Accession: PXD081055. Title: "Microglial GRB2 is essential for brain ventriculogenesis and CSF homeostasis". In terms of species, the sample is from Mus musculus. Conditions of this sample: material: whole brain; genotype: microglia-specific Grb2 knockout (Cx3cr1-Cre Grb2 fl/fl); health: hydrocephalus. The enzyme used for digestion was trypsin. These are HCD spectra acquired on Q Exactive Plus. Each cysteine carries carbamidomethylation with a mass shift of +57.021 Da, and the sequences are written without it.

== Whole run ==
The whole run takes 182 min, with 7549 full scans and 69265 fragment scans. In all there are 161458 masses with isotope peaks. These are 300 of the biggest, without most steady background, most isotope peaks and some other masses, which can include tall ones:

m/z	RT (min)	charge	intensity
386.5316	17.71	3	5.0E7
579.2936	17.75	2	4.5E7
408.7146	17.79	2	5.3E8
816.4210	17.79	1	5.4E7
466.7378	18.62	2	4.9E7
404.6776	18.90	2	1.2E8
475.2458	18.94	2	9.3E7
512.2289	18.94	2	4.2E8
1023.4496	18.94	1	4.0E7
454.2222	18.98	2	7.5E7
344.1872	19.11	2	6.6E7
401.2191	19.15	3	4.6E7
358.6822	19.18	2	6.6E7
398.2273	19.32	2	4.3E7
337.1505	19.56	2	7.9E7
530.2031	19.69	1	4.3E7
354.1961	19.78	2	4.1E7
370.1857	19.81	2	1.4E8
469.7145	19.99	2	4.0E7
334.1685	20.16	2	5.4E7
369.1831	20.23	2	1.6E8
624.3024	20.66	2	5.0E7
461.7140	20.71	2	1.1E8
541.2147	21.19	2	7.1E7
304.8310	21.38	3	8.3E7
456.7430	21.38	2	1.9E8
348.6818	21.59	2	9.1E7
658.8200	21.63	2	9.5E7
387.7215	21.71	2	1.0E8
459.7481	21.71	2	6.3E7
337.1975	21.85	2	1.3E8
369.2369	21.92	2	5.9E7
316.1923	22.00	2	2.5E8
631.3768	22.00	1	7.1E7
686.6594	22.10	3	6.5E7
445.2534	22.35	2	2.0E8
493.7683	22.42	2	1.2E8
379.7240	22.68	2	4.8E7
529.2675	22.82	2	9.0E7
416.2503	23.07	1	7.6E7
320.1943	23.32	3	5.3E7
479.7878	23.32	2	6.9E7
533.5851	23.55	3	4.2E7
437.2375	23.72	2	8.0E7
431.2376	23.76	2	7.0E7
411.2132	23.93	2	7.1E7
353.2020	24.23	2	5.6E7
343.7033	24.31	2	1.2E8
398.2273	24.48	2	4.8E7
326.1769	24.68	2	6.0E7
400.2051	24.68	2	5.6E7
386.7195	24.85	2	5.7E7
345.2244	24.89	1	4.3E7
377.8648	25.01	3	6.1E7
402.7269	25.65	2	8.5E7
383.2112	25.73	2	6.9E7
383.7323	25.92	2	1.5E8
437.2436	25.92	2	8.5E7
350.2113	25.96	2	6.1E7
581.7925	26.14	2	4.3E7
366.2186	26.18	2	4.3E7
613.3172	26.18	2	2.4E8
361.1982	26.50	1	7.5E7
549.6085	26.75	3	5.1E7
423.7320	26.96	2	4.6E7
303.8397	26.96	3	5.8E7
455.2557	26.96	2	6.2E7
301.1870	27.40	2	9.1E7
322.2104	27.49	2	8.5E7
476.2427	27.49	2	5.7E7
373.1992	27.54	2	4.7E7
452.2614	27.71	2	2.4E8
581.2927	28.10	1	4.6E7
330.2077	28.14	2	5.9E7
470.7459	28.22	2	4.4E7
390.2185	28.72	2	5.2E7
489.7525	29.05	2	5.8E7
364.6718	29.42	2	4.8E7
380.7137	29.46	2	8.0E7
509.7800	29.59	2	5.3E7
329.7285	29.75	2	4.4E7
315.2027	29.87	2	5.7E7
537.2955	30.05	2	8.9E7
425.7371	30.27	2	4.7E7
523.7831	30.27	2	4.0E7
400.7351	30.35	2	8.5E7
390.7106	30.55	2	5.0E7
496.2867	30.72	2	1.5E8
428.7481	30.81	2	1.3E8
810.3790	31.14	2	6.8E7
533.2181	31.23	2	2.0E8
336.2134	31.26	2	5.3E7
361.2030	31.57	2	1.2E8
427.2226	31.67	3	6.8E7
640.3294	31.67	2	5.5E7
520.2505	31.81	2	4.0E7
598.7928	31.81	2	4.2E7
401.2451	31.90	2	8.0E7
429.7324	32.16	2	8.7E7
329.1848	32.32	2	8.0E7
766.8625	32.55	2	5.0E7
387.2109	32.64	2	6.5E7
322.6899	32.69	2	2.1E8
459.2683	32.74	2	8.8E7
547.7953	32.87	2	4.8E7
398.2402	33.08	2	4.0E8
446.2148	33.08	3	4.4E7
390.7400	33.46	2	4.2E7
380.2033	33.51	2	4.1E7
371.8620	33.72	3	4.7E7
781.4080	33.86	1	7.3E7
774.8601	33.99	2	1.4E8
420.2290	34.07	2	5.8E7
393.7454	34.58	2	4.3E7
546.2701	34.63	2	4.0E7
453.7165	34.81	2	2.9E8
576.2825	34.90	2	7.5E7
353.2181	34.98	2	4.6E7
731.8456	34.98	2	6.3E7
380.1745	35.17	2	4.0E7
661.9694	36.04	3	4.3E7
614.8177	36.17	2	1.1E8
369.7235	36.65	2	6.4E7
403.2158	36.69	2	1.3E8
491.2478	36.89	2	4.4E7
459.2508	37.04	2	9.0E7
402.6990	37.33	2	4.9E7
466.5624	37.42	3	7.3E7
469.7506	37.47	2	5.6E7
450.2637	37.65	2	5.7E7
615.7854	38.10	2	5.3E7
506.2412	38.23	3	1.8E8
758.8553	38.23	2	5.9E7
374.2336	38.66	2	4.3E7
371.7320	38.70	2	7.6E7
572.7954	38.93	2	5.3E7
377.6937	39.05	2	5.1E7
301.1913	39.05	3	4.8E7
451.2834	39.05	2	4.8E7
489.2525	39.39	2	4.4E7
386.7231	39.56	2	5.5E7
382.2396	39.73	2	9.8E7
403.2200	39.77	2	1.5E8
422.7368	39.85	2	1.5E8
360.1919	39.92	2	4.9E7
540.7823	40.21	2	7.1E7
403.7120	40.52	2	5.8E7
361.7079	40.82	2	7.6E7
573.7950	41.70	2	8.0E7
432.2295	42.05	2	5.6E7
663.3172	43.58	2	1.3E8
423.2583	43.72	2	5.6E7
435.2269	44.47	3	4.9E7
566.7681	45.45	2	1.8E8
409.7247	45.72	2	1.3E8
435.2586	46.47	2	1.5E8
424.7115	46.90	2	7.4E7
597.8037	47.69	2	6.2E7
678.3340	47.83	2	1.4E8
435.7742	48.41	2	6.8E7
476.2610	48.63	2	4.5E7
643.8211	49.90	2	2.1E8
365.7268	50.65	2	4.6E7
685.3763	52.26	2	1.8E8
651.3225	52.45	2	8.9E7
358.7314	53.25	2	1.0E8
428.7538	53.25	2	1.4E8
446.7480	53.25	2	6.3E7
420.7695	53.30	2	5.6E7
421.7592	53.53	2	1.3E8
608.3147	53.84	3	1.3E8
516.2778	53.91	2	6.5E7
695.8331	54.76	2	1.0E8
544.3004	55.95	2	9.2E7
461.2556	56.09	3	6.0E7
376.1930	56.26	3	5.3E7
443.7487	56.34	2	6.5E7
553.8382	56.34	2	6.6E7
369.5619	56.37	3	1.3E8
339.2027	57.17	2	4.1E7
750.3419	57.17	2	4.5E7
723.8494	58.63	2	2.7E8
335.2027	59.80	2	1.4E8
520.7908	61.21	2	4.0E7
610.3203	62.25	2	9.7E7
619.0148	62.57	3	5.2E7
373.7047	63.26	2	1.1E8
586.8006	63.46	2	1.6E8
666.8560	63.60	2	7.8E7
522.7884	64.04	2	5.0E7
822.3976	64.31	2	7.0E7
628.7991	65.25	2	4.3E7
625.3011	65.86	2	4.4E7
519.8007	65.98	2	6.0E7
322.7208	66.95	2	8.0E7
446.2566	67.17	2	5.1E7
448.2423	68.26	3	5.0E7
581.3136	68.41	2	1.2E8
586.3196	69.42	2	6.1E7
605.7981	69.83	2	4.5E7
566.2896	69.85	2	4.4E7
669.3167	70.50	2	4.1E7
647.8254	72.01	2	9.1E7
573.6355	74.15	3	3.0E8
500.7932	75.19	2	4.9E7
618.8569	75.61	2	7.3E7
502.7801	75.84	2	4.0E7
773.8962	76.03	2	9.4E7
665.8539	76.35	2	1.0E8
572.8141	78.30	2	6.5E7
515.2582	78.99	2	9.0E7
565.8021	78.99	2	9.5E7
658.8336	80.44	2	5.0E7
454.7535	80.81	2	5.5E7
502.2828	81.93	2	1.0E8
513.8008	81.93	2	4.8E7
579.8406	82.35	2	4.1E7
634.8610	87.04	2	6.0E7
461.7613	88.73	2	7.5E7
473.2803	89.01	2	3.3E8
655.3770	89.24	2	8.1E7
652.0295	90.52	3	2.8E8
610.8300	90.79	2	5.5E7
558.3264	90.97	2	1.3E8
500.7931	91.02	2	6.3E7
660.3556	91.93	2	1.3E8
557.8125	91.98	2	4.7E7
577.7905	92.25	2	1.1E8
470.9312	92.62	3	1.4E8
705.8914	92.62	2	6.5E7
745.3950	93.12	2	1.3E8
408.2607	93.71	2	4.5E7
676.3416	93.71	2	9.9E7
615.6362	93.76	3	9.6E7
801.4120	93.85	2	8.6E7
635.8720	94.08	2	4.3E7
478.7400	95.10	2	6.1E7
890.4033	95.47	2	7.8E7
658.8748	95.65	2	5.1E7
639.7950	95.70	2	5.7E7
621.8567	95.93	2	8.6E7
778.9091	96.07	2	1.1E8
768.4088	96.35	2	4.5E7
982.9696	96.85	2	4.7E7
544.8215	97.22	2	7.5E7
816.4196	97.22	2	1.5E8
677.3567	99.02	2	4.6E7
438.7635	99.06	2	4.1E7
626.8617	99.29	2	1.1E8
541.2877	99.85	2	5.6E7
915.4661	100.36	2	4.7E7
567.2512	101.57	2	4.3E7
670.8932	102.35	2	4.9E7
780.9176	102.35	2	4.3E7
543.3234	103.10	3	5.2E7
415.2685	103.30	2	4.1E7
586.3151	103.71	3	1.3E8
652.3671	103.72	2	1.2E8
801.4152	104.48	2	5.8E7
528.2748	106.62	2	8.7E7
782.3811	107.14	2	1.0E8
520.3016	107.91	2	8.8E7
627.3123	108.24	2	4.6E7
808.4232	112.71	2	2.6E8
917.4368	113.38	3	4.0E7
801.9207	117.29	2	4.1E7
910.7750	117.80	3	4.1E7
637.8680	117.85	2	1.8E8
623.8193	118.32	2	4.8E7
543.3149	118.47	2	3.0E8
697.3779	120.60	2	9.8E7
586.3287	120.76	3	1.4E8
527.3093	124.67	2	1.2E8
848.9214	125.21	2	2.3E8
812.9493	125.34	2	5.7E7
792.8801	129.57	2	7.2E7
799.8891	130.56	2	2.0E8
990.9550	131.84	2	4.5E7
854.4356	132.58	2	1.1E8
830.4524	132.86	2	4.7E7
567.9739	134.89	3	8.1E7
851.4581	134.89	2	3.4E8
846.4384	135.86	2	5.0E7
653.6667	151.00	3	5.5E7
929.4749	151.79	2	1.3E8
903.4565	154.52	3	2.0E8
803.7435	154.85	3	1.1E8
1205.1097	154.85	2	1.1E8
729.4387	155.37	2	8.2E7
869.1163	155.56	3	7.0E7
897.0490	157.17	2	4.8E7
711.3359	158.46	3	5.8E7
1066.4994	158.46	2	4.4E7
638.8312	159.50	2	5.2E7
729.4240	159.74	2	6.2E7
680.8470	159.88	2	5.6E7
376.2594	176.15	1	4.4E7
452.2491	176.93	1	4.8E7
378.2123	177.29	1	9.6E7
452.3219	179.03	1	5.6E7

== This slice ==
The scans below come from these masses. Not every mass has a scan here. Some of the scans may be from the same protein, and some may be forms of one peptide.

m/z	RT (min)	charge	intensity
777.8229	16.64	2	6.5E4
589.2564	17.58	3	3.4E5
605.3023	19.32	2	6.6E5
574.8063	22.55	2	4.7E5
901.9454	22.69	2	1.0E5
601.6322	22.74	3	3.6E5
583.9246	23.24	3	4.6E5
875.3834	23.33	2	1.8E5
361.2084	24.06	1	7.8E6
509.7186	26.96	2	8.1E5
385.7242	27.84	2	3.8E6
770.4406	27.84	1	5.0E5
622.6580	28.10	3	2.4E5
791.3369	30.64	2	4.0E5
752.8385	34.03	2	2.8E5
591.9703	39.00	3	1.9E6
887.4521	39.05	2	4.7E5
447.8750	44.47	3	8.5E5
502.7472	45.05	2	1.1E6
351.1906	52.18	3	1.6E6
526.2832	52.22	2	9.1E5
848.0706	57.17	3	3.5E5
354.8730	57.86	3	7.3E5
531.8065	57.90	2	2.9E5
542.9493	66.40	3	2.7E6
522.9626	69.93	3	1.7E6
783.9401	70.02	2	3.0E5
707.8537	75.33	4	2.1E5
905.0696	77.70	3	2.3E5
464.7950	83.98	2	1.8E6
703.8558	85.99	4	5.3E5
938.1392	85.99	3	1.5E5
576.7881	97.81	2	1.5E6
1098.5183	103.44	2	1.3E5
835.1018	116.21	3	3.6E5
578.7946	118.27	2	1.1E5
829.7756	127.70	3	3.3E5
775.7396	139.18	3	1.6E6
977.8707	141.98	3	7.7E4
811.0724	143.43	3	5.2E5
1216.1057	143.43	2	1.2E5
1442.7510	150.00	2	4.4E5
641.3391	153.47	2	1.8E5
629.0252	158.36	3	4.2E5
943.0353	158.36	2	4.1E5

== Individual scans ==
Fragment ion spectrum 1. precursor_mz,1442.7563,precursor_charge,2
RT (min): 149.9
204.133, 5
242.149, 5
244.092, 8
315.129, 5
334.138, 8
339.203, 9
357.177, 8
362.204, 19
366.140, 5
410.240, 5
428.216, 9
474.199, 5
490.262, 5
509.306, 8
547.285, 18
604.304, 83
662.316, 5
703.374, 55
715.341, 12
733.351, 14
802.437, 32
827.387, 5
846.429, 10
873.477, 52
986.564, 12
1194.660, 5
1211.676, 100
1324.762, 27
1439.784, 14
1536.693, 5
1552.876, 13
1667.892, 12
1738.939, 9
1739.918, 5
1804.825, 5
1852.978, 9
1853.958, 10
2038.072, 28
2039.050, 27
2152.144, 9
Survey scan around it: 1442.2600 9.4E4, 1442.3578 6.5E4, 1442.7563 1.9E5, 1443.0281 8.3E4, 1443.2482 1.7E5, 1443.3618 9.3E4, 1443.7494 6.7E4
Candidates: unidentified

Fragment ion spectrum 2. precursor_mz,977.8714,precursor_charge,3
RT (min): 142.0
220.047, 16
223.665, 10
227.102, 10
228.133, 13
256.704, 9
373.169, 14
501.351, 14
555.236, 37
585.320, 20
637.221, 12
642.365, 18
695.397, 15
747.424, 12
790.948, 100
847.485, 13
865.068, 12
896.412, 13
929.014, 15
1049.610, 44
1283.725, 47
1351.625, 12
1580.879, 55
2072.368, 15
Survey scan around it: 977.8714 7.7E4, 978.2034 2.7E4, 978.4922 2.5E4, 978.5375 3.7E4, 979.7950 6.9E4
Candidates: {"[Gln->pyro-Glu]-QEINSPTSTVVVIPSIPHPSLNHGLLAK": 0.60, "other": 0.40}
Identified fragments: {"790.948": "y15 2+", "1580.879": "y15", "1283.725": "y12", "1049.610": "y10", "555.236": "b5", "585.320": "y11-NH3 2+", "642.365": "y12 2+", "373.169": "SPTS internal", "847.485": "y16 2+", "228.133": "IN internal"}

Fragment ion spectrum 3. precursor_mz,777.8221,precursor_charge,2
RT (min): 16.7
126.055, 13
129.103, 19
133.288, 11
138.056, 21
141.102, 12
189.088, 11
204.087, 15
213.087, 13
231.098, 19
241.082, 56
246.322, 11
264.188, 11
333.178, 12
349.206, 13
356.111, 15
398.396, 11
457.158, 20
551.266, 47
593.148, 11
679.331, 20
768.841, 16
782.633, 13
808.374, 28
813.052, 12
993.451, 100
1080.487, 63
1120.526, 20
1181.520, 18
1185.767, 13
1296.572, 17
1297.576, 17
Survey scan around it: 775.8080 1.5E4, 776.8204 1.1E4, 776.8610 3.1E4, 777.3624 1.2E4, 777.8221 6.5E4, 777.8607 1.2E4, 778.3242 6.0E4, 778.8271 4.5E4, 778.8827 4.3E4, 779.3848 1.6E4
Candidates: {"EEDTSGQEQSDTTK": 0.99}
Identified fragments: {"993.451": "y9", "1080.487": "y10", "241.082": "b2-H2O", "551.266": "y5", "808.374": "y7", "457.158": "b4-H2O", "679.331": "y6", "231.098": "a2", "129.103": "y1-H2O", "1181.520": "y11", "1297.576": "y12 13C", "1296.572": "y12", "356.111": "b3-H2O", "349.206": "y3", "189.088": "TS internal"}

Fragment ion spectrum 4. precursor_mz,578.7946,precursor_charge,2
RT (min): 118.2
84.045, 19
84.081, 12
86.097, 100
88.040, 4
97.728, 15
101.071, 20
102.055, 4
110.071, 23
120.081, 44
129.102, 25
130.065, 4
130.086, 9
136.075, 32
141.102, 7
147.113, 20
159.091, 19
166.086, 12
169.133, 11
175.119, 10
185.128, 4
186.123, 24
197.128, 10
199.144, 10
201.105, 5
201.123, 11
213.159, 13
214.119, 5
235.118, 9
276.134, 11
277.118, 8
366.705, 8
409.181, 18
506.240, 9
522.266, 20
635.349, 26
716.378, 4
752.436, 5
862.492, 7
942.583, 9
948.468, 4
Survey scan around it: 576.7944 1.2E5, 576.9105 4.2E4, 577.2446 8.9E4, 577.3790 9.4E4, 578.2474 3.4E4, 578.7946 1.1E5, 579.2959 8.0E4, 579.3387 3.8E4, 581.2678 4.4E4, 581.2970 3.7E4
Candidates: {"EAHAILPMQF": 0.99}
Identified fragments: {"86.097": "imm L/I", "120.081": "imm F", "635.349": "b6", "110.071": "imm H", "101.071": "imm Q", "522.266": "b5", "84.045": "imm E-H2O", "409.181": "b4", "166.086": "y1", "276.134": "y2-H2O", "277.118": "y2-NH3", "366.705": "b7 2+", "102.055": "a1", "185.128": "AI internal"}

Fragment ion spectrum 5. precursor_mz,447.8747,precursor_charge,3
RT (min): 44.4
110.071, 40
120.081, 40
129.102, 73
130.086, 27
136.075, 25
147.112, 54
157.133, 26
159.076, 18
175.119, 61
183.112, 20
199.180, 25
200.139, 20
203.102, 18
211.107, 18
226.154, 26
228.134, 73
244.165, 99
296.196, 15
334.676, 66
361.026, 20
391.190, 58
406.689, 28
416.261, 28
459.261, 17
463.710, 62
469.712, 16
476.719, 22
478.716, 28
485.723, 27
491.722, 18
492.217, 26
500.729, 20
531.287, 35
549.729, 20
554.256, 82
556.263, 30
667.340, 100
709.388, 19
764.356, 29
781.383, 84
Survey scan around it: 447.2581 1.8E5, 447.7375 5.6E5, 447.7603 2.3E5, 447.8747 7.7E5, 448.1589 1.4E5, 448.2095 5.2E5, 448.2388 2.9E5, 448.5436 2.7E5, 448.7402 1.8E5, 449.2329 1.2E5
Candidates: {"TEISFRPNDPK plus a calcium ion in place of two protons (+37.947 Da), site not determined": 0.40, "other": 0.60}
Identified fragments: {"244.165": "y2", "129.102": "y1-H2O", "147.112": "y1", "120.081": "imm F", "556.263": "y9 2+", "130.086": "y1-NH3", "226.154": "y2-H2O", "549.729": "b9 2+", "203.102": "a2"}

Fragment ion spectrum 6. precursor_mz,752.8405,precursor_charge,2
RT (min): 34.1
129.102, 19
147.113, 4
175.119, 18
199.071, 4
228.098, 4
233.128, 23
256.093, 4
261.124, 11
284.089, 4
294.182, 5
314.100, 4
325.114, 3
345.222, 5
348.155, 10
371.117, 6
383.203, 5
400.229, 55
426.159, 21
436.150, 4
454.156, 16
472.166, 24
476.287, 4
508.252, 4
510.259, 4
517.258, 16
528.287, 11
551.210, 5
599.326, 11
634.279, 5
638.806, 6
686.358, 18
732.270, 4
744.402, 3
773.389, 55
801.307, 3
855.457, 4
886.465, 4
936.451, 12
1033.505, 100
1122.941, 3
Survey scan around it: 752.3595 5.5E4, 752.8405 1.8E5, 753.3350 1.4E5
Candidates: {"[Gln->pyro-Glu]-QSDGTPYSSAQPQR": 0.99}
Identified fragments: {"1033.505": "y9", "400.229": "y3", "773.389": "y7", "472.166": "b5", "233.128": "PY-CO internal", "175.119": "y1", "686.358": "y6", "454.156": "b5-H2O", "517.258": "y9 2+", "936.451": "y8", "528.287": "y4", "261.124": "PY internal", "599.326": "y5", "348.155": "PYS internal", "371.117": "b4", "551.210": "b6-H2O", "634.279": "PYSSAQ internal", "383.203": "y3-NH3", "508.252": "y9-H2O 2+", "199.071": "b2", "314.100": "b3", "801.307": "b8-H2O"}

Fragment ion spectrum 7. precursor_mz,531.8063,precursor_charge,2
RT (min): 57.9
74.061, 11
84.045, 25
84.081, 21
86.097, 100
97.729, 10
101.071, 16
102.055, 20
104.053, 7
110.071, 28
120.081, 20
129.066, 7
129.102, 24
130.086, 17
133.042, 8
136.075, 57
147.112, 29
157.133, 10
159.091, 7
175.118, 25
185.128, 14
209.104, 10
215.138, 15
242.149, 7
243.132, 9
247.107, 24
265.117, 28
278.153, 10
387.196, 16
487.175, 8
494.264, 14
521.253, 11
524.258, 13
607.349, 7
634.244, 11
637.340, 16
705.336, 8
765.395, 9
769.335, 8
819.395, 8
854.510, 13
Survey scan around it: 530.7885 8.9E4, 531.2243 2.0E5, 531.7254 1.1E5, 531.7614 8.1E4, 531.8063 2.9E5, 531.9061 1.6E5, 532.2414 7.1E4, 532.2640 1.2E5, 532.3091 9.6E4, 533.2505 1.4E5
Candidates: {"LALQLHPDR": 0.99}
Identified fragments: {"86.097": "imm L/I", "110.071": "imm H", "84.045": "imm Q-NH3", "175.118": "y1", "101.071": "imm Q", "637.340": "y5", "387.196": "y3", "185.128": "b2", "524.258": "y4", "157.133": "a2", "765.395": "y6"}

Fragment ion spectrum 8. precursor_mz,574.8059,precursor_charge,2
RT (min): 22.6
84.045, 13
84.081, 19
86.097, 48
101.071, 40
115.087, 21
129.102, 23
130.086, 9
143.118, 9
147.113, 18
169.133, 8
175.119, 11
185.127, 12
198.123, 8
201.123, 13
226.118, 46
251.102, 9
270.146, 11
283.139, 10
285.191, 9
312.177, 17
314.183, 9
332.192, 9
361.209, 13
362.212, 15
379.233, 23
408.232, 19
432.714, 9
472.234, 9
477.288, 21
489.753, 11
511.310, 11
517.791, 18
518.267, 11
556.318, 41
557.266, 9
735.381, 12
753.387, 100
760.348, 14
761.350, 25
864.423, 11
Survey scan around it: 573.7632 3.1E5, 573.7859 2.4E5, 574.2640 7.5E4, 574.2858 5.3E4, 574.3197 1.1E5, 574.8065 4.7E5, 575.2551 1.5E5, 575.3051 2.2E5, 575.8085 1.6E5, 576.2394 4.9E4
Candidates: {"LGPQPVGHSEK": 0.99}
Identified fragments: {"753.387": "y7", "86.097": "imm L/I", "101.071": "imm Q", "129.102": "y1-H2O", "84.081": "imm K-NH3", "147.113": "y1", "84.045": "imm E-H2O", "735.381": "y7-H2O", "864.423": "y8-NH3", "489.753": "y9 2+", "518.267": "y10 2+", "283.139": "GPQ internal", "130.086": "y1-NH3", "432.714": "y8-NH3 2+", "557.266": "y5", "143.118": "a2"}

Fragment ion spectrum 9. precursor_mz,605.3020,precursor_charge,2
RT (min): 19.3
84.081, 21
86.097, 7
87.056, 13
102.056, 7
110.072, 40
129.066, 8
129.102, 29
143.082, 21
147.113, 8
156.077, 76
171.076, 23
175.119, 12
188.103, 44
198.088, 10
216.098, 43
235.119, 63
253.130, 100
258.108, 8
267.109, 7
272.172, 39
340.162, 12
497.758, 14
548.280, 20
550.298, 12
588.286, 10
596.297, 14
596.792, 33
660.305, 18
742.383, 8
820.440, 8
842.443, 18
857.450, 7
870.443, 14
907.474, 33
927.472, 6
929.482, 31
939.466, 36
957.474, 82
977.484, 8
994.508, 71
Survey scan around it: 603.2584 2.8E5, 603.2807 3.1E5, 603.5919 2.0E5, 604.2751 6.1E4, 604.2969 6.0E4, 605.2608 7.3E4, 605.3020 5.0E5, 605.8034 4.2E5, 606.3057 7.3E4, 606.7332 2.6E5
Candidates: {"NTSSNRPLSPH": 0.99}
Identified fragments: {"253.130": "y2", "957.474": "b9", "156.077": "y1", "994.508": "y9", "235.119": "y2-H2O", "188.103": "a2", "216.098": "b2", "110.072": "imm H", "939.466": "b9-H2O", "907.474": "y8", "596.792": "precursor-NH3 2+", "929.482": "a9", "548.280": "y10 2+", "842.443": "a8", "660.305": "b6", "497.758": "y9 2+", "596.297": "precursor-H2O 2+", "870.443": "b8", "87.056": "a1", "550.298": "y5", "340.162": "y3", "198.088": "b2-H2O", "977.484": "y9-NH3", "820.440": "y7", "86.097": "imm L/I"}

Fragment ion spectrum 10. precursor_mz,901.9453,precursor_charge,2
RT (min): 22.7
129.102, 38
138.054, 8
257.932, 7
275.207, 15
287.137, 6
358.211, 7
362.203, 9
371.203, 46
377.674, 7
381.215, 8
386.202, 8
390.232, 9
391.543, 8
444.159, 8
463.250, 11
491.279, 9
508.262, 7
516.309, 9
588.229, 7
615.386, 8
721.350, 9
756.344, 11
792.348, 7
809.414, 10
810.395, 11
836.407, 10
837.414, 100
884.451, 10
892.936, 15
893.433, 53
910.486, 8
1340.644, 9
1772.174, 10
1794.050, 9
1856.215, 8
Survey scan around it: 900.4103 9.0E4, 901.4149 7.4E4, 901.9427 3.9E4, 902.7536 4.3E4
Candidates: {"RVDHTTVTGNMQTSQK": 0.90}
Identified fragments: {"893.433": "precursor-NH3 2+", "371.203": "b3", "129.102": "y1-H2O", "892.936": "precursor-H2O 2+", "463.250": "y4", "756.344": "b14-NH3 2+", "836.407": "y7", "809.414": "b7", "1340.644": "b12", "721.350": "b13 2+", "362.203": "y3", "910.486": "b8", "508.262": "b4"}

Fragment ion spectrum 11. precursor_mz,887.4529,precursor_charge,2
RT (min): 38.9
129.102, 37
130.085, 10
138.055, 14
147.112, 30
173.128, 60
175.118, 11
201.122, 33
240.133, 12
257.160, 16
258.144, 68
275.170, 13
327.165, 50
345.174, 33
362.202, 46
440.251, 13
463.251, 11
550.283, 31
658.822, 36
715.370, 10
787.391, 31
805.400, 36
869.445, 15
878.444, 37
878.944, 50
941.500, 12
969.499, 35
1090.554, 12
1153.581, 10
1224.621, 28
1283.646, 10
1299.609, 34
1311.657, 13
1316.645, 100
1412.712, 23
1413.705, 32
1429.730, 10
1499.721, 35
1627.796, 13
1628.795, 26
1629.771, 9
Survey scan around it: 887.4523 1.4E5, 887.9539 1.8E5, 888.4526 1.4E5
Candidates: {"SIGSLPEREPSASTSQK": 0.99}
Identified fragments: {"1316.645": "y12", "258.144": "b3", "173.128": "a2", "878.944": "precursor-NH3 2+", "327.165": "b4-H2O", "362.202": "y3", "129.102": "y1-H2O", "878.444": "precursor-H2O 2+", "658.822": "y12 2+", "805.400": "y8", "969.499": "b9", "1499.721": "b15", "1299.609": "y12-NH3", "201.122": "b2", "345.174": "b4", "1413.705": "b14 13C", "787.391": "y15 2+", "550.283": "y5", "147.112": "y1", "1224.621": "b12", "1628.795": "b16 13C", "1412.712": "b14", "257.160": "y2-H2O", "440.251": "b5-H2O", "1627.796": "b16", "275.170": "y2", "1311.657": "b13", "240.133": "b3-H2O", "1090.554": "y10", "941.500": "a9", "463.251": "y4", "1429.730": "y13", "1153.581": "b11", "130.085": "y1-NH3", "715.370": "y13 2+"}

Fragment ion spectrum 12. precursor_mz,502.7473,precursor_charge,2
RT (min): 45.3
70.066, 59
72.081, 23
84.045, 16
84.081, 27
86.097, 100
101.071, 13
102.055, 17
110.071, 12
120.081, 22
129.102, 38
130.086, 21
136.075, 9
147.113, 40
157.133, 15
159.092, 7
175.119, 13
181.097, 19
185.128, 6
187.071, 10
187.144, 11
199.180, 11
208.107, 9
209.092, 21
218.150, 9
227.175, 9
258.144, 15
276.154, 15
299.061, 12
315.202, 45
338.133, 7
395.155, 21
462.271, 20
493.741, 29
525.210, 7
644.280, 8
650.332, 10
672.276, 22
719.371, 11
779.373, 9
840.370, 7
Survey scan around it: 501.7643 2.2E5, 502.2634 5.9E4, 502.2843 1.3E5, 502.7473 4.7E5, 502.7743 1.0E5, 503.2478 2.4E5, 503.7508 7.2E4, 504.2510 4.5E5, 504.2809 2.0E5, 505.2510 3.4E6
Candidates: {"QPEGMFPAK": 0.99}
Identified fragments: {"70.066": "imm P", "315.202": "y3", "147.113": "y1", "129.102": "y1-H2O", "493.741": "precursor-H2O 2+", "84.081": "imm K-NH3", "672.276": "b6-H2O", "120.081": "imm F", "395.155": "b4-NH3", "130.086": "y1-NH3", "209.092": "b2-NH3", "462.271": "y4", "102.055": "imm E", "84.045": "imm E-H2O", "101.071": "a1", "187.071": "EG internal", "650.332": "y6", "208.107": "b2-H2O", "218.150": "y2", "779.373": "y7", "525.210": "b5-H2O", "338.133": "b3-NH3", "840.370": "b8-H2O"}

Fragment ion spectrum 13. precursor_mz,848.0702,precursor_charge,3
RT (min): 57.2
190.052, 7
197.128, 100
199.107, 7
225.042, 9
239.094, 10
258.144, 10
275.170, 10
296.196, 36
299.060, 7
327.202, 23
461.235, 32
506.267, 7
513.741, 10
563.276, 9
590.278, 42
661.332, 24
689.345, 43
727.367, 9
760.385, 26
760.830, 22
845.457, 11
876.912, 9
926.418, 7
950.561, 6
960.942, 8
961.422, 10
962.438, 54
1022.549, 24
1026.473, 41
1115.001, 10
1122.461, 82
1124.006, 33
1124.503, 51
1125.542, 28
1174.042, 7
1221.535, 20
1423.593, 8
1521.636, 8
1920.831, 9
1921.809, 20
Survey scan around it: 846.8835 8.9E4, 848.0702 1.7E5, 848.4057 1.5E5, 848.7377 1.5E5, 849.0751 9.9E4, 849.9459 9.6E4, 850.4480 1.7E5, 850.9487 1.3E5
Candidates: {"VPVPTKPESSPSDVCDSAVEGEQK": 0.99}
Identified fragments: {"197.128": "b2", "1122.461": "y10", "962.438": "y9", "1124.503": "y21 2+ 13C", "689.345": "y6", "590.278": "y5", "296.196": "b3", "1124.006": "y21 2+", "461.235": "y4", "760.385": "y7", "661.332": "b13 2+", "1022.549": "b10", "327.202": "PTK internal", "760.830": "y14 2+", "1221.535": "y11", "1115.001": "y21-H2O 2+", "258.144": "y2-NH3", "275.170": "y2", "1920.831": "y18", "1423.593": "y13", "199.107": "PT internal"}

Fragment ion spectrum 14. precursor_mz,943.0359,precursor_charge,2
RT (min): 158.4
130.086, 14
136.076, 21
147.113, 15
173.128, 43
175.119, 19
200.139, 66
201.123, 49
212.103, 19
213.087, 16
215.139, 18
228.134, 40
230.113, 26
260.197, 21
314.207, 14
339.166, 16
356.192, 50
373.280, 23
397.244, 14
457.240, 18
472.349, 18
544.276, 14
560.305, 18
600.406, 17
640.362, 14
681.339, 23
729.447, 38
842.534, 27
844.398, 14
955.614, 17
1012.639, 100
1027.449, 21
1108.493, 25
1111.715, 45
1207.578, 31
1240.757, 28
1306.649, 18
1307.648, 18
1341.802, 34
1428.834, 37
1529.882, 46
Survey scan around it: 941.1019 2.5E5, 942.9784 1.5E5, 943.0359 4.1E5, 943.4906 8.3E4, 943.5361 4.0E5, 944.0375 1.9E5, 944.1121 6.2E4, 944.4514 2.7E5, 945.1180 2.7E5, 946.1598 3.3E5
Candidates: {"NLQTSTEVGLIEQVLLK": 0.99}
Identified fragments: {"1012.639": "y9", "200.139": "a2", "356.192": "b3", "1529.882": "y14", "1111.715": "y10", "228.134": "b2", "729.447": "y6", "1428.834": "y13", "1341.802": "y12", "1240.757": "y11", "842.534": "y7", "230.113": "QT internal", "373.280": "y3", "260.197": "y2", "212.103": "QT-H2O internal", "472.349": "y4", "457.240": "b4", "955.614": "y8", "600.406": "y5", "339.166": "b3-NH3", "147.113": "y1", "544.276": "b5", "130.086": "y1-NH3"}

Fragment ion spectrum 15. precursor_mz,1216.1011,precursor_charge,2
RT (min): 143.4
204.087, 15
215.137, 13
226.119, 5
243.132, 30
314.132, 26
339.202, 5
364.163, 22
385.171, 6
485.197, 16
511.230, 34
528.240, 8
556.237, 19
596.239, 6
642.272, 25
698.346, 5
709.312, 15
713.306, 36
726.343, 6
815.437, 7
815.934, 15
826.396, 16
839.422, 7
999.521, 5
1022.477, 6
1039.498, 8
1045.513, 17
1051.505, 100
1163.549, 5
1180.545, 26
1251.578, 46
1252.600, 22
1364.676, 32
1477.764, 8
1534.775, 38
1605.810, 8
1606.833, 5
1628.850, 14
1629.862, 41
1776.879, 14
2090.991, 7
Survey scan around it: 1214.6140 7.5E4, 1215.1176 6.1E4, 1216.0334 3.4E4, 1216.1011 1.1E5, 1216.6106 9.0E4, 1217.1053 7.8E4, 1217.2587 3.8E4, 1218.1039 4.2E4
Candidates: {"LEVPTDGNAGLLAEPQIAMFCGK": 0.99}
Identified fragments: {"1051.505": "y9", "1251.578": "y11", "1534.775": "y14", "713.306": "y6", "511.230": "y4", "1364.676": "y12", "243.132": "b2", "1180.545": "y10", "314.132": "PTD internal", "642.272": "y5", "364.163": "y3", "556.237": "PTDGNA internal", "1045.513": "y20 2+", "826.396": "b8", "485.197": "PTDGN internal", "1776.879": "y17", "215.137": "a2", "1605.810": "b16", "1477.764": "b15", "226.119": "PQ internal", "339.202": "PQI internal"}

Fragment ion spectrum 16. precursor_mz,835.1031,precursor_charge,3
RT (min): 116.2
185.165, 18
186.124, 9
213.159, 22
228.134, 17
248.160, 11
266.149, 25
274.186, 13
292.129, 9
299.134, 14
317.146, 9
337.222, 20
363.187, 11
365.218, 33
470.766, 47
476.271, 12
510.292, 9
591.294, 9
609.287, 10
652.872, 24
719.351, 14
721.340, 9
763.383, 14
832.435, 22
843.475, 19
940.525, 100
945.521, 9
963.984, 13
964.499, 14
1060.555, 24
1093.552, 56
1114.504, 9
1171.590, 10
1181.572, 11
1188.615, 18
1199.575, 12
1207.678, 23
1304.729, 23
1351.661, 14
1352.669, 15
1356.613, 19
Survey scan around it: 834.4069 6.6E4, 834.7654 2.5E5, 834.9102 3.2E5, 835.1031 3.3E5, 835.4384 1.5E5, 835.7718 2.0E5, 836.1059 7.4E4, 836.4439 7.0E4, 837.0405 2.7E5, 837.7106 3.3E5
Candidates: {"SVATGPM[Oxidation]TPQAAAPPAVPPVFPEVR": 0.60, "other": 0.40}
Identified fragments: {"940.525": "y8", "470.766": "y8 2+", "365.218": "PPAV internal", "266.149": "APP internal", "652.872": "y12 2+", "1304.729": "y12", "1207.678": "y11", "843.475": "y7", "274.186": "y2", "1199.575": "b13", "1181.572": "b13-H2O"}

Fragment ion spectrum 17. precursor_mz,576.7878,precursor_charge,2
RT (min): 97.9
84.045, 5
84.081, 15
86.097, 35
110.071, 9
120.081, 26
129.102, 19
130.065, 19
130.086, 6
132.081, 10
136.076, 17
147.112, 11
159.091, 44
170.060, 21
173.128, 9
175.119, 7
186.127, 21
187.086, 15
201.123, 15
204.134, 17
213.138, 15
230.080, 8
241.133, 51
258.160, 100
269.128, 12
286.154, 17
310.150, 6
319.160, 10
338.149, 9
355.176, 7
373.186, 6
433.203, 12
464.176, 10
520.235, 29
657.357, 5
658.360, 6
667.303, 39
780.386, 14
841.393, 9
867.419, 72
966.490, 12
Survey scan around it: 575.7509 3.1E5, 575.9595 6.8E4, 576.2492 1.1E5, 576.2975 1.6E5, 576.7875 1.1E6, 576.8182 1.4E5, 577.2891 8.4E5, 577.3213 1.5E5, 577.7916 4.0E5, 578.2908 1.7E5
Candidates: {"WVSIFSNDGK": 0.99}
Identified fragments: {"258.160": "a2", "867.419": "y8", "159.091": "imm W", "667.303": "y6", "86.097": "imm L/I", "520.235": "y5", "120.081": "imm F", "129.102": "y1-H2O", "204.134": "y2", "286.154": "b2", "201.123": "SI internal", "84.081": "imm K-NH3", "780.386": "y7", "966.490": "y9", "433.203": "y4", "147.112": "y1", "319.160": "y3", "464.176": "FSND internal", "173.128": "SI-CO internal", "355.176": "b3-H2O", "130.086": "y1-NH3", "373.186": "b3"}

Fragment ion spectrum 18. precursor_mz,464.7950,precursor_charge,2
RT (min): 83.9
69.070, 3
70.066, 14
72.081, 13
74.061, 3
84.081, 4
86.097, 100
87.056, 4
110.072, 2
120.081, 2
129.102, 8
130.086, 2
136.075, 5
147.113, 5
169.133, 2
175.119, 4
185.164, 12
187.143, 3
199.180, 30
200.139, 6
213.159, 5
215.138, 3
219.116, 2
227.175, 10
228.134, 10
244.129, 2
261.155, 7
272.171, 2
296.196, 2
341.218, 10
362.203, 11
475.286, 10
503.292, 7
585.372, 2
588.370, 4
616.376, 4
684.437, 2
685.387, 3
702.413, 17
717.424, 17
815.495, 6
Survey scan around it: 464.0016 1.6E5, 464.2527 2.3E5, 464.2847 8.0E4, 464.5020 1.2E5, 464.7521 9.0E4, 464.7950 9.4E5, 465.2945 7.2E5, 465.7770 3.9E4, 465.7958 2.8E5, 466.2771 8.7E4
Candidates: {"ILNILTNK": 0.99}
Identified fragments: {"86.097": "imm L/I", "199.180": "a2", "702.413": "y6", "362.203": "y3", "228.134": "LN internal", "227.175": "b2", "475.286": "y4", "341.218": "b3", "129.102": "y1-H2O", "261.155": "y2", "200.139": "LN-CO internal", "815.495": "y7", "147.113": "y1", "84.081": "imm K-NH3", "588.370": "y5", "87.056": "imm N", "215.138": "LT internal", "685.387": "y6-NH3", "187.143": "LT-CO internal", "74.061": "imm T", "130.086": "y1-NH3", "244.129": "y2-NH3"}

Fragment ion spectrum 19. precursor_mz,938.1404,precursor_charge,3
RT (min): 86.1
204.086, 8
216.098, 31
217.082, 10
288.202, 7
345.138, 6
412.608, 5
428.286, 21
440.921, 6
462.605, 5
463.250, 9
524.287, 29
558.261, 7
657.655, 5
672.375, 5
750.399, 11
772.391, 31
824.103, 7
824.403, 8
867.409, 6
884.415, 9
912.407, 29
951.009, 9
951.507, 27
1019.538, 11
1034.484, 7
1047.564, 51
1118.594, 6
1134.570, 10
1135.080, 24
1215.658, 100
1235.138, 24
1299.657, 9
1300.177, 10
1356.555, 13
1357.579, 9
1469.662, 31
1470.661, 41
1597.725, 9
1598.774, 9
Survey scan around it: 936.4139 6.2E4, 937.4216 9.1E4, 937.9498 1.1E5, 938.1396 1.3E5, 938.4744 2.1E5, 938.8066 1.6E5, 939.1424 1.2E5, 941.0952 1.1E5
Candidates: {"SQESLTEHPSEMLKPAPSISSISQTK": 0.90}
Identified fragments: {"1215.658": "y12", "1047.564": "y10", "1470.661": "b13 13C", "216.098": "b2", "1469.662": "b13", "912.407": "b8", "524.287": "y10 2+", "1135.080": "y21 2+ 13C", "1356.555": "b12", "750.399": "y7", "1019.538": "y19 2+", "217.082": "ES internal", "1134.570": "y21 2+", "951.009": "y18 2+", "1597.725": "b14", "463.250": "y4", "884.415": "a8", "558.261": "PSEML internal", "1118.594": "y11", "345.138": "b3", "672.375": "y13 2+"}

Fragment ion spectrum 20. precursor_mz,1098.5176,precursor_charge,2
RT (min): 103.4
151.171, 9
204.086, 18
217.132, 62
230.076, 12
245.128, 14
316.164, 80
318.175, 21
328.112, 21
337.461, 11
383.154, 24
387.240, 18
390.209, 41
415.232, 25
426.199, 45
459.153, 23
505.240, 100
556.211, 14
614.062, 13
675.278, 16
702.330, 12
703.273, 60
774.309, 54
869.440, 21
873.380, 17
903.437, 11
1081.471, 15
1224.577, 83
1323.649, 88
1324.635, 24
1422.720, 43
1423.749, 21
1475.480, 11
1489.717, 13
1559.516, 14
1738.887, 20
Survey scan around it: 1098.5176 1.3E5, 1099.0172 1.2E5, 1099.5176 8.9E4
Candidates: {"[Gln->pyro-Glu]-QESMPFAVVGSDKEYQVNGK": 0.90}
Identified fragments: {"505.240": "YQVN internal", "1323.649": "y12", "1224.577": "y11", "316.164": "PFA internal", "217.132": "PF-CO internal", "703.273": "b6", "774.309": "b7", "1422.720": "y13", "415.232": "PFAV internal", "459.153": "b4", "318.175": "y3", "869.440": "y16 2+", "328.112": "b3", "873.380": "b8", "675.278": "a6", "556.211": "b5", "245.128": "PF internal"}

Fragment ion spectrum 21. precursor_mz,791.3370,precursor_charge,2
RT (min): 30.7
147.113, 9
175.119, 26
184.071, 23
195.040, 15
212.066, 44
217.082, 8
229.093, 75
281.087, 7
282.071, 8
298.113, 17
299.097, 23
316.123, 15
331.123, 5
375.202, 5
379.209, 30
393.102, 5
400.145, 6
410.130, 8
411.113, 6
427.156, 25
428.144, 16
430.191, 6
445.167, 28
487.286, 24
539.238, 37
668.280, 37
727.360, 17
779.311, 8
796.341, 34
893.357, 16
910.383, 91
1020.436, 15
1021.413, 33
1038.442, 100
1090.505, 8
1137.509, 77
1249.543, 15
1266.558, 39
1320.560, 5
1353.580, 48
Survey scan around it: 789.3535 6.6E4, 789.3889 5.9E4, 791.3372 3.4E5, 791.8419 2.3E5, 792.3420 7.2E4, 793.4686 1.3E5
Candidates: {"NNSEVQNQECGFR": 0.99}
Identified fragments: {"1038.442": "y8", "910.383": "y7", "1137.509": "y9", "229.093": "b2", "1353.580": "y11", "212.066": "b2-NH3", "1266.558": "y10", "668.280": "y5", "539.238": "y4", "796.341": "y6", "1021.413": "y8-NH3", "379.209": "y3", "445.167": "b4", "175.119": "y1", "427.156": "b4-H2O", "299.097": "b3-NH3", "298.113": "b3-H2O", "428.144": "b4-NH3", "893.357": "y7-NH3", "316.123": "b3", "1020.436": "y8-H2O", "779.311": "y6-NH3", "217.082": "SE internal", "430.191": "NSEV internal", "331.123": "NSE internal"}

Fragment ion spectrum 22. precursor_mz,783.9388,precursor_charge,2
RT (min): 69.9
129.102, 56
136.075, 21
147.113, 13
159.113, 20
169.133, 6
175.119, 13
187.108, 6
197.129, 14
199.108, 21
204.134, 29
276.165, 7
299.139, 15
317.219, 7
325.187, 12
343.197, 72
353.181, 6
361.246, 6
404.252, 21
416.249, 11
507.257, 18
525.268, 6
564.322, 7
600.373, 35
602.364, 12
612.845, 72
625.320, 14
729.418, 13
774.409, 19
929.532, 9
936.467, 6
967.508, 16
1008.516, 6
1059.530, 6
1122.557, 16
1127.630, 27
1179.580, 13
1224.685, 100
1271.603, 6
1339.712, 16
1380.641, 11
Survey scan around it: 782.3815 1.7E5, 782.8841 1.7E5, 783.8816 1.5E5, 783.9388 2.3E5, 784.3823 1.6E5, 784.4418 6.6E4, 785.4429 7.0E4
Candidates: {"KVDPPTTVEPVSLGK": 0.99}
Identified fragments: {"1224.685": "y12", "612.845": "y12 2+", "343.197": "b3", "129.102": "y1-H2O", "600.373": "y6", "204.134": "y2", "1127.630": "y11", "199.108": "PT internal", "404.252": "y4", "967.508": "b9", "1339.712": "y13", "197.129": "PV internal", "625.320": "PPTTVE internal", "147.113": "y1", "729.418": "y7", "325.187": "b3-H2O", "929.532": "y9", "317.219": "y3", "564.322": "y11 2+", "187.108": "y2-NH3", "169.133": "PV-CO internal"}

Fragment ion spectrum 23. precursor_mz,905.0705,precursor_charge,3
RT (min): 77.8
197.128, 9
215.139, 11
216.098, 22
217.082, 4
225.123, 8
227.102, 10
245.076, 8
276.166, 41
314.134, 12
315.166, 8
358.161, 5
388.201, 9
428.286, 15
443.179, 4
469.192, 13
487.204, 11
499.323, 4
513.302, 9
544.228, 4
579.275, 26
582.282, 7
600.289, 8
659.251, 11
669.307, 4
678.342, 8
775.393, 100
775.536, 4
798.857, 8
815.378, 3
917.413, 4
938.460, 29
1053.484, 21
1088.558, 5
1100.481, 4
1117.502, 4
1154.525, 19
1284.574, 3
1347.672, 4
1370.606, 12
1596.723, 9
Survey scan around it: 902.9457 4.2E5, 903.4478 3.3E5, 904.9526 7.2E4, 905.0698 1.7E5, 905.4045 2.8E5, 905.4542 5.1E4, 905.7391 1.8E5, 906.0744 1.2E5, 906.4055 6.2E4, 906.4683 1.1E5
Candidates: {"EIEDLSQSQSPESETDYPVSTDTR": 0.99}
Identified fragments: {"775.393": "y7", "276.166": "y2", "938.460": "y8", "579.275": "y5", "216.098": "SQ internal", "1053.484": "y9", "1154.525": "y10", "469.192": "b4-H2O", "1370.606": "y12", "314.134": "SPE internal", "215.139": "a2", "659.251": "PESETD internal", "487.204": "b4", "227.102": "PE internal", "388.201": "y7 2+", "197.128": "PV internal", "245.076": "ED internal", "678.342": "y6", "600.289": "b5", "225.123": "b2-H2O", "798.857": "y14 2+", "582.282": "b5-H2O", "358.161": "IED internal", "443.179": "PESE internal", "1117.502": "b10", "1100.481": "b10-NH3", "669.307": "b6-H2O", "217.082": "ES internal", "544.228": "PESET internal", "815.378": "b7"}

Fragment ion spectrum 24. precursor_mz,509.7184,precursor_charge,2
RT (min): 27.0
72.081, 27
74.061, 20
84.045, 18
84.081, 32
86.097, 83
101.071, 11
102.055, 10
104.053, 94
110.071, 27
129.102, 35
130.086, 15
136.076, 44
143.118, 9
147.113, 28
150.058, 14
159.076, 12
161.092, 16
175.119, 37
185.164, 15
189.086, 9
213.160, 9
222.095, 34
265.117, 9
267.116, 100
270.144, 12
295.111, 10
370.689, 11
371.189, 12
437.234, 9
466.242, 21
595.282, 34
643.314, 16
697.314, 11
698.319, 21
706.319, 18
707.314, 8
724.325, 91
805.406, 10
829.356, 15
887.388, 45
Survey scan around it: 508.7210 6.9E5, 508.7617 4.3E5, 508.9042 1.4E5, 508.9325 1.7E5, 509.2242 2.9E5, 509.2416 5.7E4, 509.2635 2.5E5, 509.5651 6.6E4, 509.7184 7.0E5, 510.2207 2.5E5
Candidates: {"MYEEYQR": 0.99}
Identified fragments: {"267.116": "a2", "104.053": "imm M", "724.325": "y5", "887.388": "y6", "136.076": "imm Y", "175.119": "y1", "595.282": "y4", "466.242": "y3", "706.319": "y5-H2O", "84.045": "imm E-H2O", "101.071": "imm Q", "295.111": "b2", "102.055": "imm E"}

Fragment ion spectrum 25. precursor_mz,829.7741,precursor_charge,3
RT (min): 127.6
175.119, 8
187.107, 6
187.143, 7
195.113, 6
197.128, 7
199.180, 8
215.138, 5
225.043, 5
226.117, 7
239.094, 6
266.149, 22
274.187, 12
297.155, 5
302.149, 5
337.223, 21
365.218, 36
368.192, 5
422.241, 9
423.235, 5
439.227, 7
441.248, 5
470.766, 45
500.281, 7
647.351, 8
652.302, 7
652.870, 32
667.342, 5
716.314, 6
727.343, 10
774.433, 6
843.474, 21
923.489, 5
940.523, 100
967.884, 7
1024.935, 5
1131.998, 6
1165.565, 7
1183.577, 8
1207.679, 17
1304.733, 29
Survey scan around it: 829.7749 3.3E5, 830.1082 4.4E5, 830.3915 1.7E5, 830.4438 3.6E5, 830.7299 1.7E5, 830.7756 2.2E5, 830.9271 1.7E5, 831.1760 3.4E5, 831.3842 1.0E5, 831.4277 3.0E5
Candidates: {"SVATGPMTPQAAAPPAVPPVFPEVR": 0.90}
Identified fragments: {"940.523": "y8", "470.766": "y8 2+", "365.218": "PPAV internal", "652.870": "y12 2+", "1304.733": "y12", "266.149": "APP internal", "843.474": "y7", "1207.679": "y11", "274.187": "y2", "727.343": "b8-H2O", "422.241": "y7 2+", "1183.577": "b13", "175.119": "y1", "647.351": "y5", "1165.565": "b13-H2O", "439.227": "PQAAA internal", "500.281": "y4", "197.128": "VP internal", "226.117": "PQ internal", "187.107": "b2", "195.113": "PP internal", "368.192": "PQAA internal", "923.489": "y8-NH3", "441.248": "PPVF internal", "297.155": "PQA internal", "667.342": "PPVFPE internal"}

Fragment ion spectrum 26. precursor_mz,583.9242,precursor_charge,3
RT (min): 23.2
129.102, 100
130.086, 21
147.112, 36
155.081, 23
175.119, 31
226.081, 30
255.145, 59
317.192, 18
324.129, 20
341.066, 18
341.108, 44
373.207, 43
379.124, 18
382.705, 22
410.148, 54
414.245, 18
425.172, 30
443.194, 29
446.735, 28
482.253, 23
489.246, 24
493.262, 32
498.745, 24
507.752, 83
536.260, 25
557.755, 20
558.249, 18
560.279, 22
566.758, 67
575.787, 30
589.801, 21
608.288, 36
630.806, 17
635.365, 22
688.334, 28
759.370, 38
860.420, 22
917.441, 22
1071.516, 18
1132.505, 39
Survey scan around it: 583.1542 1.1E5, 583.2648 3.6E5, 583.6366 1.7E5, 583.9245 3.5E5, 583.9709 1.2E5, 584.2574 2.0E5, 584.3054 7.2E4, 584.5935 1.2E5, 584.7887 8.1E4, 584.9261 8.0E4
Candidates: {"ENDMKPPDNTDSASTK": 0.90}
Identified fragments: {"129.102": "y1-H2O", "566.758": "y11 2+", "341.108": "b3-H2O", "1132.505": "y11", "608.288": "y6", "147.112": "y1", "493.262": "y5", "226.081": "b2-H2O", "130.086": "y1-NH3", "557.755": "y11-H2O 2+", "558.249": "y11-NH3 2+", "630.806": "y12 2+"}

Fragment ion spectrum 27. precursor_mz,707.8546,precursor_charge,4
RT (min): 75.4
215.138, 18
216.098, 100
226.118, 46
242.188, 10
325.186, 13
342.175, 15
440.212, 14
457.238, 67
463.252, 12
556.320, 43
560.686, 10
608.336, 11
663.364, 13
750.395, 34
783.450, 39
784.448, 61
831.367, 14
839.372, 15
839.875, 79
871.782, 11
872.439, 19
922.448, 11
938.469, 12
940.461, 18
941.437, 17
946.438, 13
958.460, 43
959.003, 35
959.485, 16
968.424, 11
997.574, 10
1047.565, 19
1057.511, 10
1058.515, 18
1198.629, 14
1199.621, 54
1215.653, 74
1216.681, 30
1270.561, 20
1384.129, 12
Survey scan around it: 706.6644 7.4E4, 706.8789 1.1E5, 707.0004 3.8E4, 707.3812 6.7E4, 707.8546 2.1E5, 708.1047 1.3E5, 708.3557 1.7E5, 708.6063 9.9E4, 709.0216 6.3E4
Relative to scan 19, this peptide measures about 15.99 Da heavier. Shared peaks include scan 19's b2, y4, y7, y10 and y12. Shifted by that mass, divided by the ion's charge: scan 19's y18 2+ to 959.003.
Candidates: {"SQESLTEHPSEM[Oxidation]LKPAPSISSISQTK": 0.90}
Identified fragments: {"216.098": "b2", "1215.653": "y12", "959.003": "y18 2+", "750.395": "y7", "1047.565": "y10", "1198.629": "y12-NH3", "663.364": "y6", "463.252": "y4", "608.336": "y12 2+", "871.782": "y24 3+"}

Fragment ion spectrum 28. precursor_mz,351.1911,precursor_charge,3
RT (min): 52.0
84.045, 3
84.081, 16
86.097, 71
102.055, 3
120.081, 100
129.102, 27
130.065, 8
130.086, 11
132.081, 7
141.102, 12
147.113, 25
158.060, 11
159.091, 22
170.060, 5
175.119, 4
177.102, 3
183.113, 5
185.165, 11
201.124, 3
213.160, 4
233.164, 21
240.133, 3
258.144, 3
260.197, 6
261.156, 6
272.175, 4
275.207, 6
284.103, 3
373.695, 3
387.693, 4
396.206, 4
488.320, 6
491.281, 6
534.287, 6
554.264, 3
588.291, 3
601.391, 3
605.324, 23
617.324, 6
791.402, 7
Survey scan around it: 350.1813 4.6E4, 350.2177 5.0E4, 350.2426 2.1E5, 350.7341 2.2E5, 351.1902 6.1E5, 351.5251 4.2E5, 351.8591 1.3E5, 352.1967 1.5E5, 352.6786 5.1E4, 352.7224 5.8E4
Candidates: {"FIWNSEKK": 0.99}
Identified fragments: {"120.081": "imm F", "86.097": "imm L/I", "129.102": "y1-H2O", "147.113": "y1", "605.324": "y5", "159.091": "imm W", "233.164": "a2", "84.081": "imm K-NH3", "130.086": "y1-NH3", "791.402": "y6", "491.281": "y4", "275.207": "y2", "261.156": "b2", "387.693": "y6-NH3 2+", "396.206": "y6 2+", "102.055": "imm E", "240.133": "EK-H2O internal", "84.045": "imm E-H2O", "258.144": "EK internal"}

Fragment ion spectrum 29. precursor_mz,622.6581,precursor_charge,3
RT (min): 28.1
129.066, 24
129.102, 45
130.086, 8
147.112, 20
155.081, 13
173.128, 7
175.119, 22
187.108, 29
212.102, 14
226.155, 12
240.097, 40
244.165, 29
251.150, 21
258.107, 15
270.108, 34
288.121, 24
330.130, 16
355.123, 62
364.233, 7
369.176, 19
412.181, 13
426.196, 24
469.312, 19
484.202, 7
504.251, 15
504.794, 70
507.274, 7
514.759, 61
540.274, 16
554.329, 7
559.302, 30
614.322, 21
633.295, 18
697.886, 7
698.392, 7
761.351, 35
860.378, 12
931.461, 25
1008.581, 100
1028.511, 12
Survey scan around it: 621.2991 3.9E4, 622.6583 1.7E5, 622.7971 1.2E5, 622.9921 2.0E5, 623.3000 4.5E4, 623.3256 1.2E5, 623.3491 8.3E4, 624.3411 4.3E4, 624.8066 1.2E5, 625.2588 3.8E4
Candidates: {"EQDVDATVPENAKPKPK": 0.90}
Identified fragments: {"1008.581": "y9", "504.794": "y9 2+", "355.123": "b3-H2O", "129.102": "y1-H2O", "240.097": "b2-H2O", "270.108": "DAT-H2O internal", "244.165": "y2", "288.121": "DAT internal", "147.112": "y1", "469.312": "y4", "540.274": "PENAK internal", "330.130": "DVD internal", "258.107": "b2", "412.181": "PENA internal", "226.155": "y2-H2O", "130.086": "y1-NH3", "554.329": "y10 2+", "698.392": "y13 2+ 13C", "697.886": "y13 2+"}

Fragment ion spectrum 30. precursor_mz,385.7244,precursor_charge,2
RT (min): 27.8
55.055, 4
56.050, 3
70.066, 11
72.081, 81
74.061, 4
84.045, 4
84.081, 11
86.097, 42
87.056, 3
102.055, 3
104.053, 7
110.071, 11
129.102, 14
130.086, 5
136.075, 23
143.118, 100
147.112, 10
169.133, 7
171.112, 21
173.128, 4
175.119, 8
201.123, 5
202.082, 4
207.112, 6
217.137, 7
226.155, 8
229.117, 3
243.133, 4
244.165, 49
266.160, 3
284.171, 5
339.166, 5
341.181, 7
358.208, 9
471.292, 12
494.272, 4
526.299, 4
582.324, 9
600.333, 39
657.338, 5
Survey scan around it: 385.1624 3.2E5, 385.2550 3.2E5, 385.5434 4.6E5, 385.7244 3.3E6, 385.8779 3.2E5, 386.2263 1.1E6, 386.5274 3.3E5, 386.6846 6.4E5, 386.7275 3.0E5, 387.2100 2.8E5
Candidates: {"AVELNPK": 0.99}
Identified fragments: {"143.118": "a2", "72.081": "imm V", "244.165": "y2", "86.097": "imm L/I", "600.333": "y5", "171.112": "b2", "129.102": "y1-H2O", "471.292": "y4", "84.081": "imm K-NH3", "70.066": "imm P", "147.112": "y1", "358.208": "y3", "582.324": "y5-H2O", "226.155": "y2-H2O", "341.181": "y3-NH3", "201.123": "VE-CO internal", "130.086": "y1-NH3", "243.133": "EL internal", "84.045": "imm E-H2O", "102.055": "imm E", "87.056": "imm N", "229.117": "VE internal"}

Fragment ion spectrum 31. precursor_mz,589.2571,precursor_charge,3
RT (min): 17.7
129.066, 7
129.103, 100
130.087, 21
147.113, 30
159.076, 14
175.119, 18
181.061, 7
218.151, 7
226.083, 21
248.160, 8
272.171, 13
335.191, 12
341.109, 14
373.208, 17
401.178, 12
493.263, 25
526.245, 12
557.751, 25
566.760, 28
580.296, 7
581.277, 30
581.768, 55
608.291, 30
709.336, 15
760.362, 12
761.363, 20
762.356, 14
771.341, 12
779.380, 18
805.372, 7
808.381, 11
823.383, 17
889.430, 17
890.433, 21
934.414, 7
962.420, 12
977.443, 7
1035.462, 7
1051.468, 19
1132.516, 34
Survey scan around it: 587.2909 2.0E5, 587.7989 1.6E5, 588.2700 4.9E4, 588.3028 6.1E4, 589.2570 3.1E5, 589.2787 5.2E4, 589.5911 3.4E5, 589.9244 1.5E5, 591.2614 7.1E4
Relative to scan 26, the neutral mass is about 16.00 Da heavier. Shared peaks include that scan's y1, y5, y6, y11 and y11 2+.
Candidates: {"ENDM[Oxidation]KPPDNTDSASTK": 0.99}
Identified fragments: {"129.103": "y1-H2O", "1132.516": "y11", "147.113": "y1", "608.291": "y6", "566.760": "y11 2+", "493.263": "y5", "557.751": "y11-H2O 2+", "226.083": "b2-H2O", "130.087": "y1-NH3", "823.383": "y8", "709.336": "y7", "341.109": "b3-H2O", "335.191": "y3", "248.160": "y2", "1035.462": "y10", "805.372": "y8-H2O"}

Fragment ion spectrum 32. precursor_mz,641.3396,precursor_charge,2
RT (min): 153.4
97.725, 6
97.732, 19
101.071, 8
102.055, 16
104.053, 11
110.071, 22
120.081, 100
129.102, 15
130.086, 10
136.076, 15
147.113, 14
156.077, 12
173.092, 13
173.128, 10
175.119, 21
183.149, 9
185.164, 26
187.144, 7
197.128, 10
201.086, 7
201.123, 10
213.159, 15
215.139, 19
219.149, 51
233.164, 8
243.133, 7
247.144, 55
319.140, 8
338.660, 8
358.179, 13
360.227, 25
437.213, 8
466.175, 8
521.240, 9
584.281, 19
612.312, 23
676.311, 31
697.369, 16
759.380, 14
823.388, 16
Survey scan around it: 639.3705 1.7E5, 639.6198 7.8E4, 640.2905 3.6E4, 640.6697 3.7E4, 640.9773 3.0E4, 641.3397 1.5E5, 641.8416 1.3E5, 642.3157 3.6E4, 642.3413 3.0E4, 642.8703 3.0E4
Candidates: {"FVLVFPLM[Oxidation]YH": 0.99}
Identified fragments: {"120.081": "imm F", "247.144": "b2", "219.149": "a2", "676.311": "y5", "185.164": "VL-CO internal", "360.227": "b3", "612.312": "y5-CH4SO", "110.071": "imm H", "823.388": "y6", "136.076": "imm Y", "213.159": "VL internal", "759.380": "y6-CH4SO", "358.179": "PLM[Oxidation] internal", "156.077": "y1", "104.053": "imm M", "521.240": "PLM[Oxidation]Y internal", "338.660": "y5 2+", "319.140": "y2", "466.175": "y3"}

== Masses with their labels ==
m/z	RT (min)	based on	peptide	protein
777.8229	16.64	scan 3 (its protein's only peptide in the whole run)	EEDTSGQEQSDTTK	Rabl2 (rests on one peptide)
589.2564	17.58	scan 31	ENDM[Oxidation]KPPDNTDSASTK	Gprin1
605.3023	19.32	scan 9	NTSSNRPLSPH	Sdhc
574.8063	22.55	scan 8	LGPQPVGHSEK	Ahi1
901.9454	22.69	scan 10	RVDHTTVTGNMQTSQK	Gprin1
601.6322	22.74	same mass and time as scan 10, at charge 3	RVDHTTVTGNMQTSQK	Gprin1
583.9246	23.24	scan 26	ENDMKPPDNTDSASTK	Gprin1
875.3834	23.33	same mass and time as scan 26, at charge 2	ENDMKPPDNTDSASTK	Gprin1
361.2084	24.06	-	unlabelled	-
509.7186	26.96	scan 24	MYEEYQR	Nbea
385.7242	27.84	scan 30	AVELNPK	Tomm70
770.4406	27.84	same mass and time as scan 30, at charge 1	AVELNPK	Tomm70
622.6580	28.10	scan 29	EQDVDATVPENAKPKPK	Ahi1
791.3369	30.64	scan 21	NNSEVQNQECGFR	Ahi1
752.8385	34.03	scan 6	[Gln->pyro-Glu]-QSDGTPYSSAQPQR	Gprin1
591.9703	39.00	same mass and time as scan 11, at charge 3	SIGSLPEREPSASTSQK	Gprin1
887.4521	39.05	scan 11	SIGSLPEREPSASTSQK	Gprin1
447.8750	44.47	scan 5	TEISFRPNDPK, carrying a calcium ion in place of two protons (+37.947 Da) at an undetermined site (only a guess)	Atp1b1, if the peptide is right
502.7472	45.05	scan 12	QPEGMFPAK	Gprin1
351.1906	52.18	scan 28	FIWNSEKK	Atp1b1
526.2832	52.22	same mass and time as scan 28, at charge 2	FIWNSEKK	Atp1b1
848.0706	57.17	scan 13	VPVPTKPESSPSDVCDSAVEGEQK	Ahi1
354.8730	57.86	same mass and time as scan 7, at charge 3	LALQLHPDR	Dnajb11
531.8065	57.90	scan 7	LALQLHPDR	Dnajb11
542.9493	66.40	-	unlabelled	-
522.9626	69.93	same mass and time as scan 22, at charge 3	KVDPPTTVEPVSLGK	Gprin1
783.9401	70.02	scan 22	KVDPPTTVEPVSLGK	Gprin1
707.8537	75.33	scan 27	SQESLTEHPSEM[Oxidation]LKPAPSISSISQTK	Nbea
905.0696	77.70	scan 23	EIEDLSQSQSPESETDYPVSTDTR	Nbea
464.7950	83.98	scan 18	ILNILTNK	Nbea
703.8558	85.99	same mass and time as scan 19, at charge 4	SQESLTEHPSEMLKPAPSISSISQTK	Nbea
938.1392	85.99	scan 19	SQESLTEHPSEMLKPAPSISSISQTK	Nbea
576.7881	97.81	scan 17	WVSIFSNDGK	Trim2
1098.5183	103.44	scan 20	[Gln->pyro-Glu]-QESMPFAVVGSDKEYQVNGK	Septin3
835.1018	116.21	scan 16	SVATGPM[Oxidation]TPQAAAPPAVPPVFPEVR (uncertain)	Gprin1, if the peptide is right
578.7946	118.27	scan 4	EAHAILPMQF	Nbea
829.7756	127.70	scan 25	SVATGPMTPQAAAPPAVPPVFPEVR	Gprin1
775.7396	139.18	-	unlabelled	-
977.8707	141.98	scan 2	[Gln->pyro-Glu]-QEINSPTSTVVVIPSIPHPSLNHGLLAK (uncertain)	Nbea, if the peptide is right
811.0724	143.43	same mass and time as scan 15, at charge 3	LEVPTDGNAGLLAEPQIAMFCGK	App
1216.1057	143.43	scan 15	LEVPTDGNAGLLAEPQIAMFCGK	App
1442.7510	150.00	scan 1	unlabelled	-
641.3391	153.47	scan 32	FVLVFPLM[Oxidation]YH	Sdhc
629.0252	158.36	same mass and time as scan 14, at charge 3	NLQTSTEVGLIEQVLLK	Nbea
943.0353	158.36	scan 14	NLQTSTEVGLIEQVLLK	Nbea

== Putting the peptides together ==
- Scans 4, 14, 18, 19, 23, 24 and 27: 6 peptides of Neurobeachin (Nbea, Q9EPN1). These scans cover residues 140-156, 951-957, 992-1015, 1704-1729, 1765-1774 and 2033-2040 of its 2936 residues. Scan 2 may belong here too.
- Scans 6, 10, 11, 12, 22, 25, 26 and 31: 7 peptides of G protein-regulated inducer of neurite outgrowth 1 (Gprin1, Q3UNH4). These scans cover residues 230-245, 334-342, 404-419, 601-615, 648-661, 665-681 and 788-812 of its 932 residues. Scan 16 may belong here too.
- Scans 8, 13, 21 and 29: 4 peptides of Jouberin (Ahi1, Q8K3E5). These scans cover residues 95-118, 136-152, 310-322 and 1006-1016 of its 1047 residues.
- Scans 9 and 32: 2 peptides of Succinate dehydrogenase cytochrome b560 subunit, mitochondrial (Sdhc, Q9CZB0). These scans cover residues 45-55 and 118-127 of its 169 residues.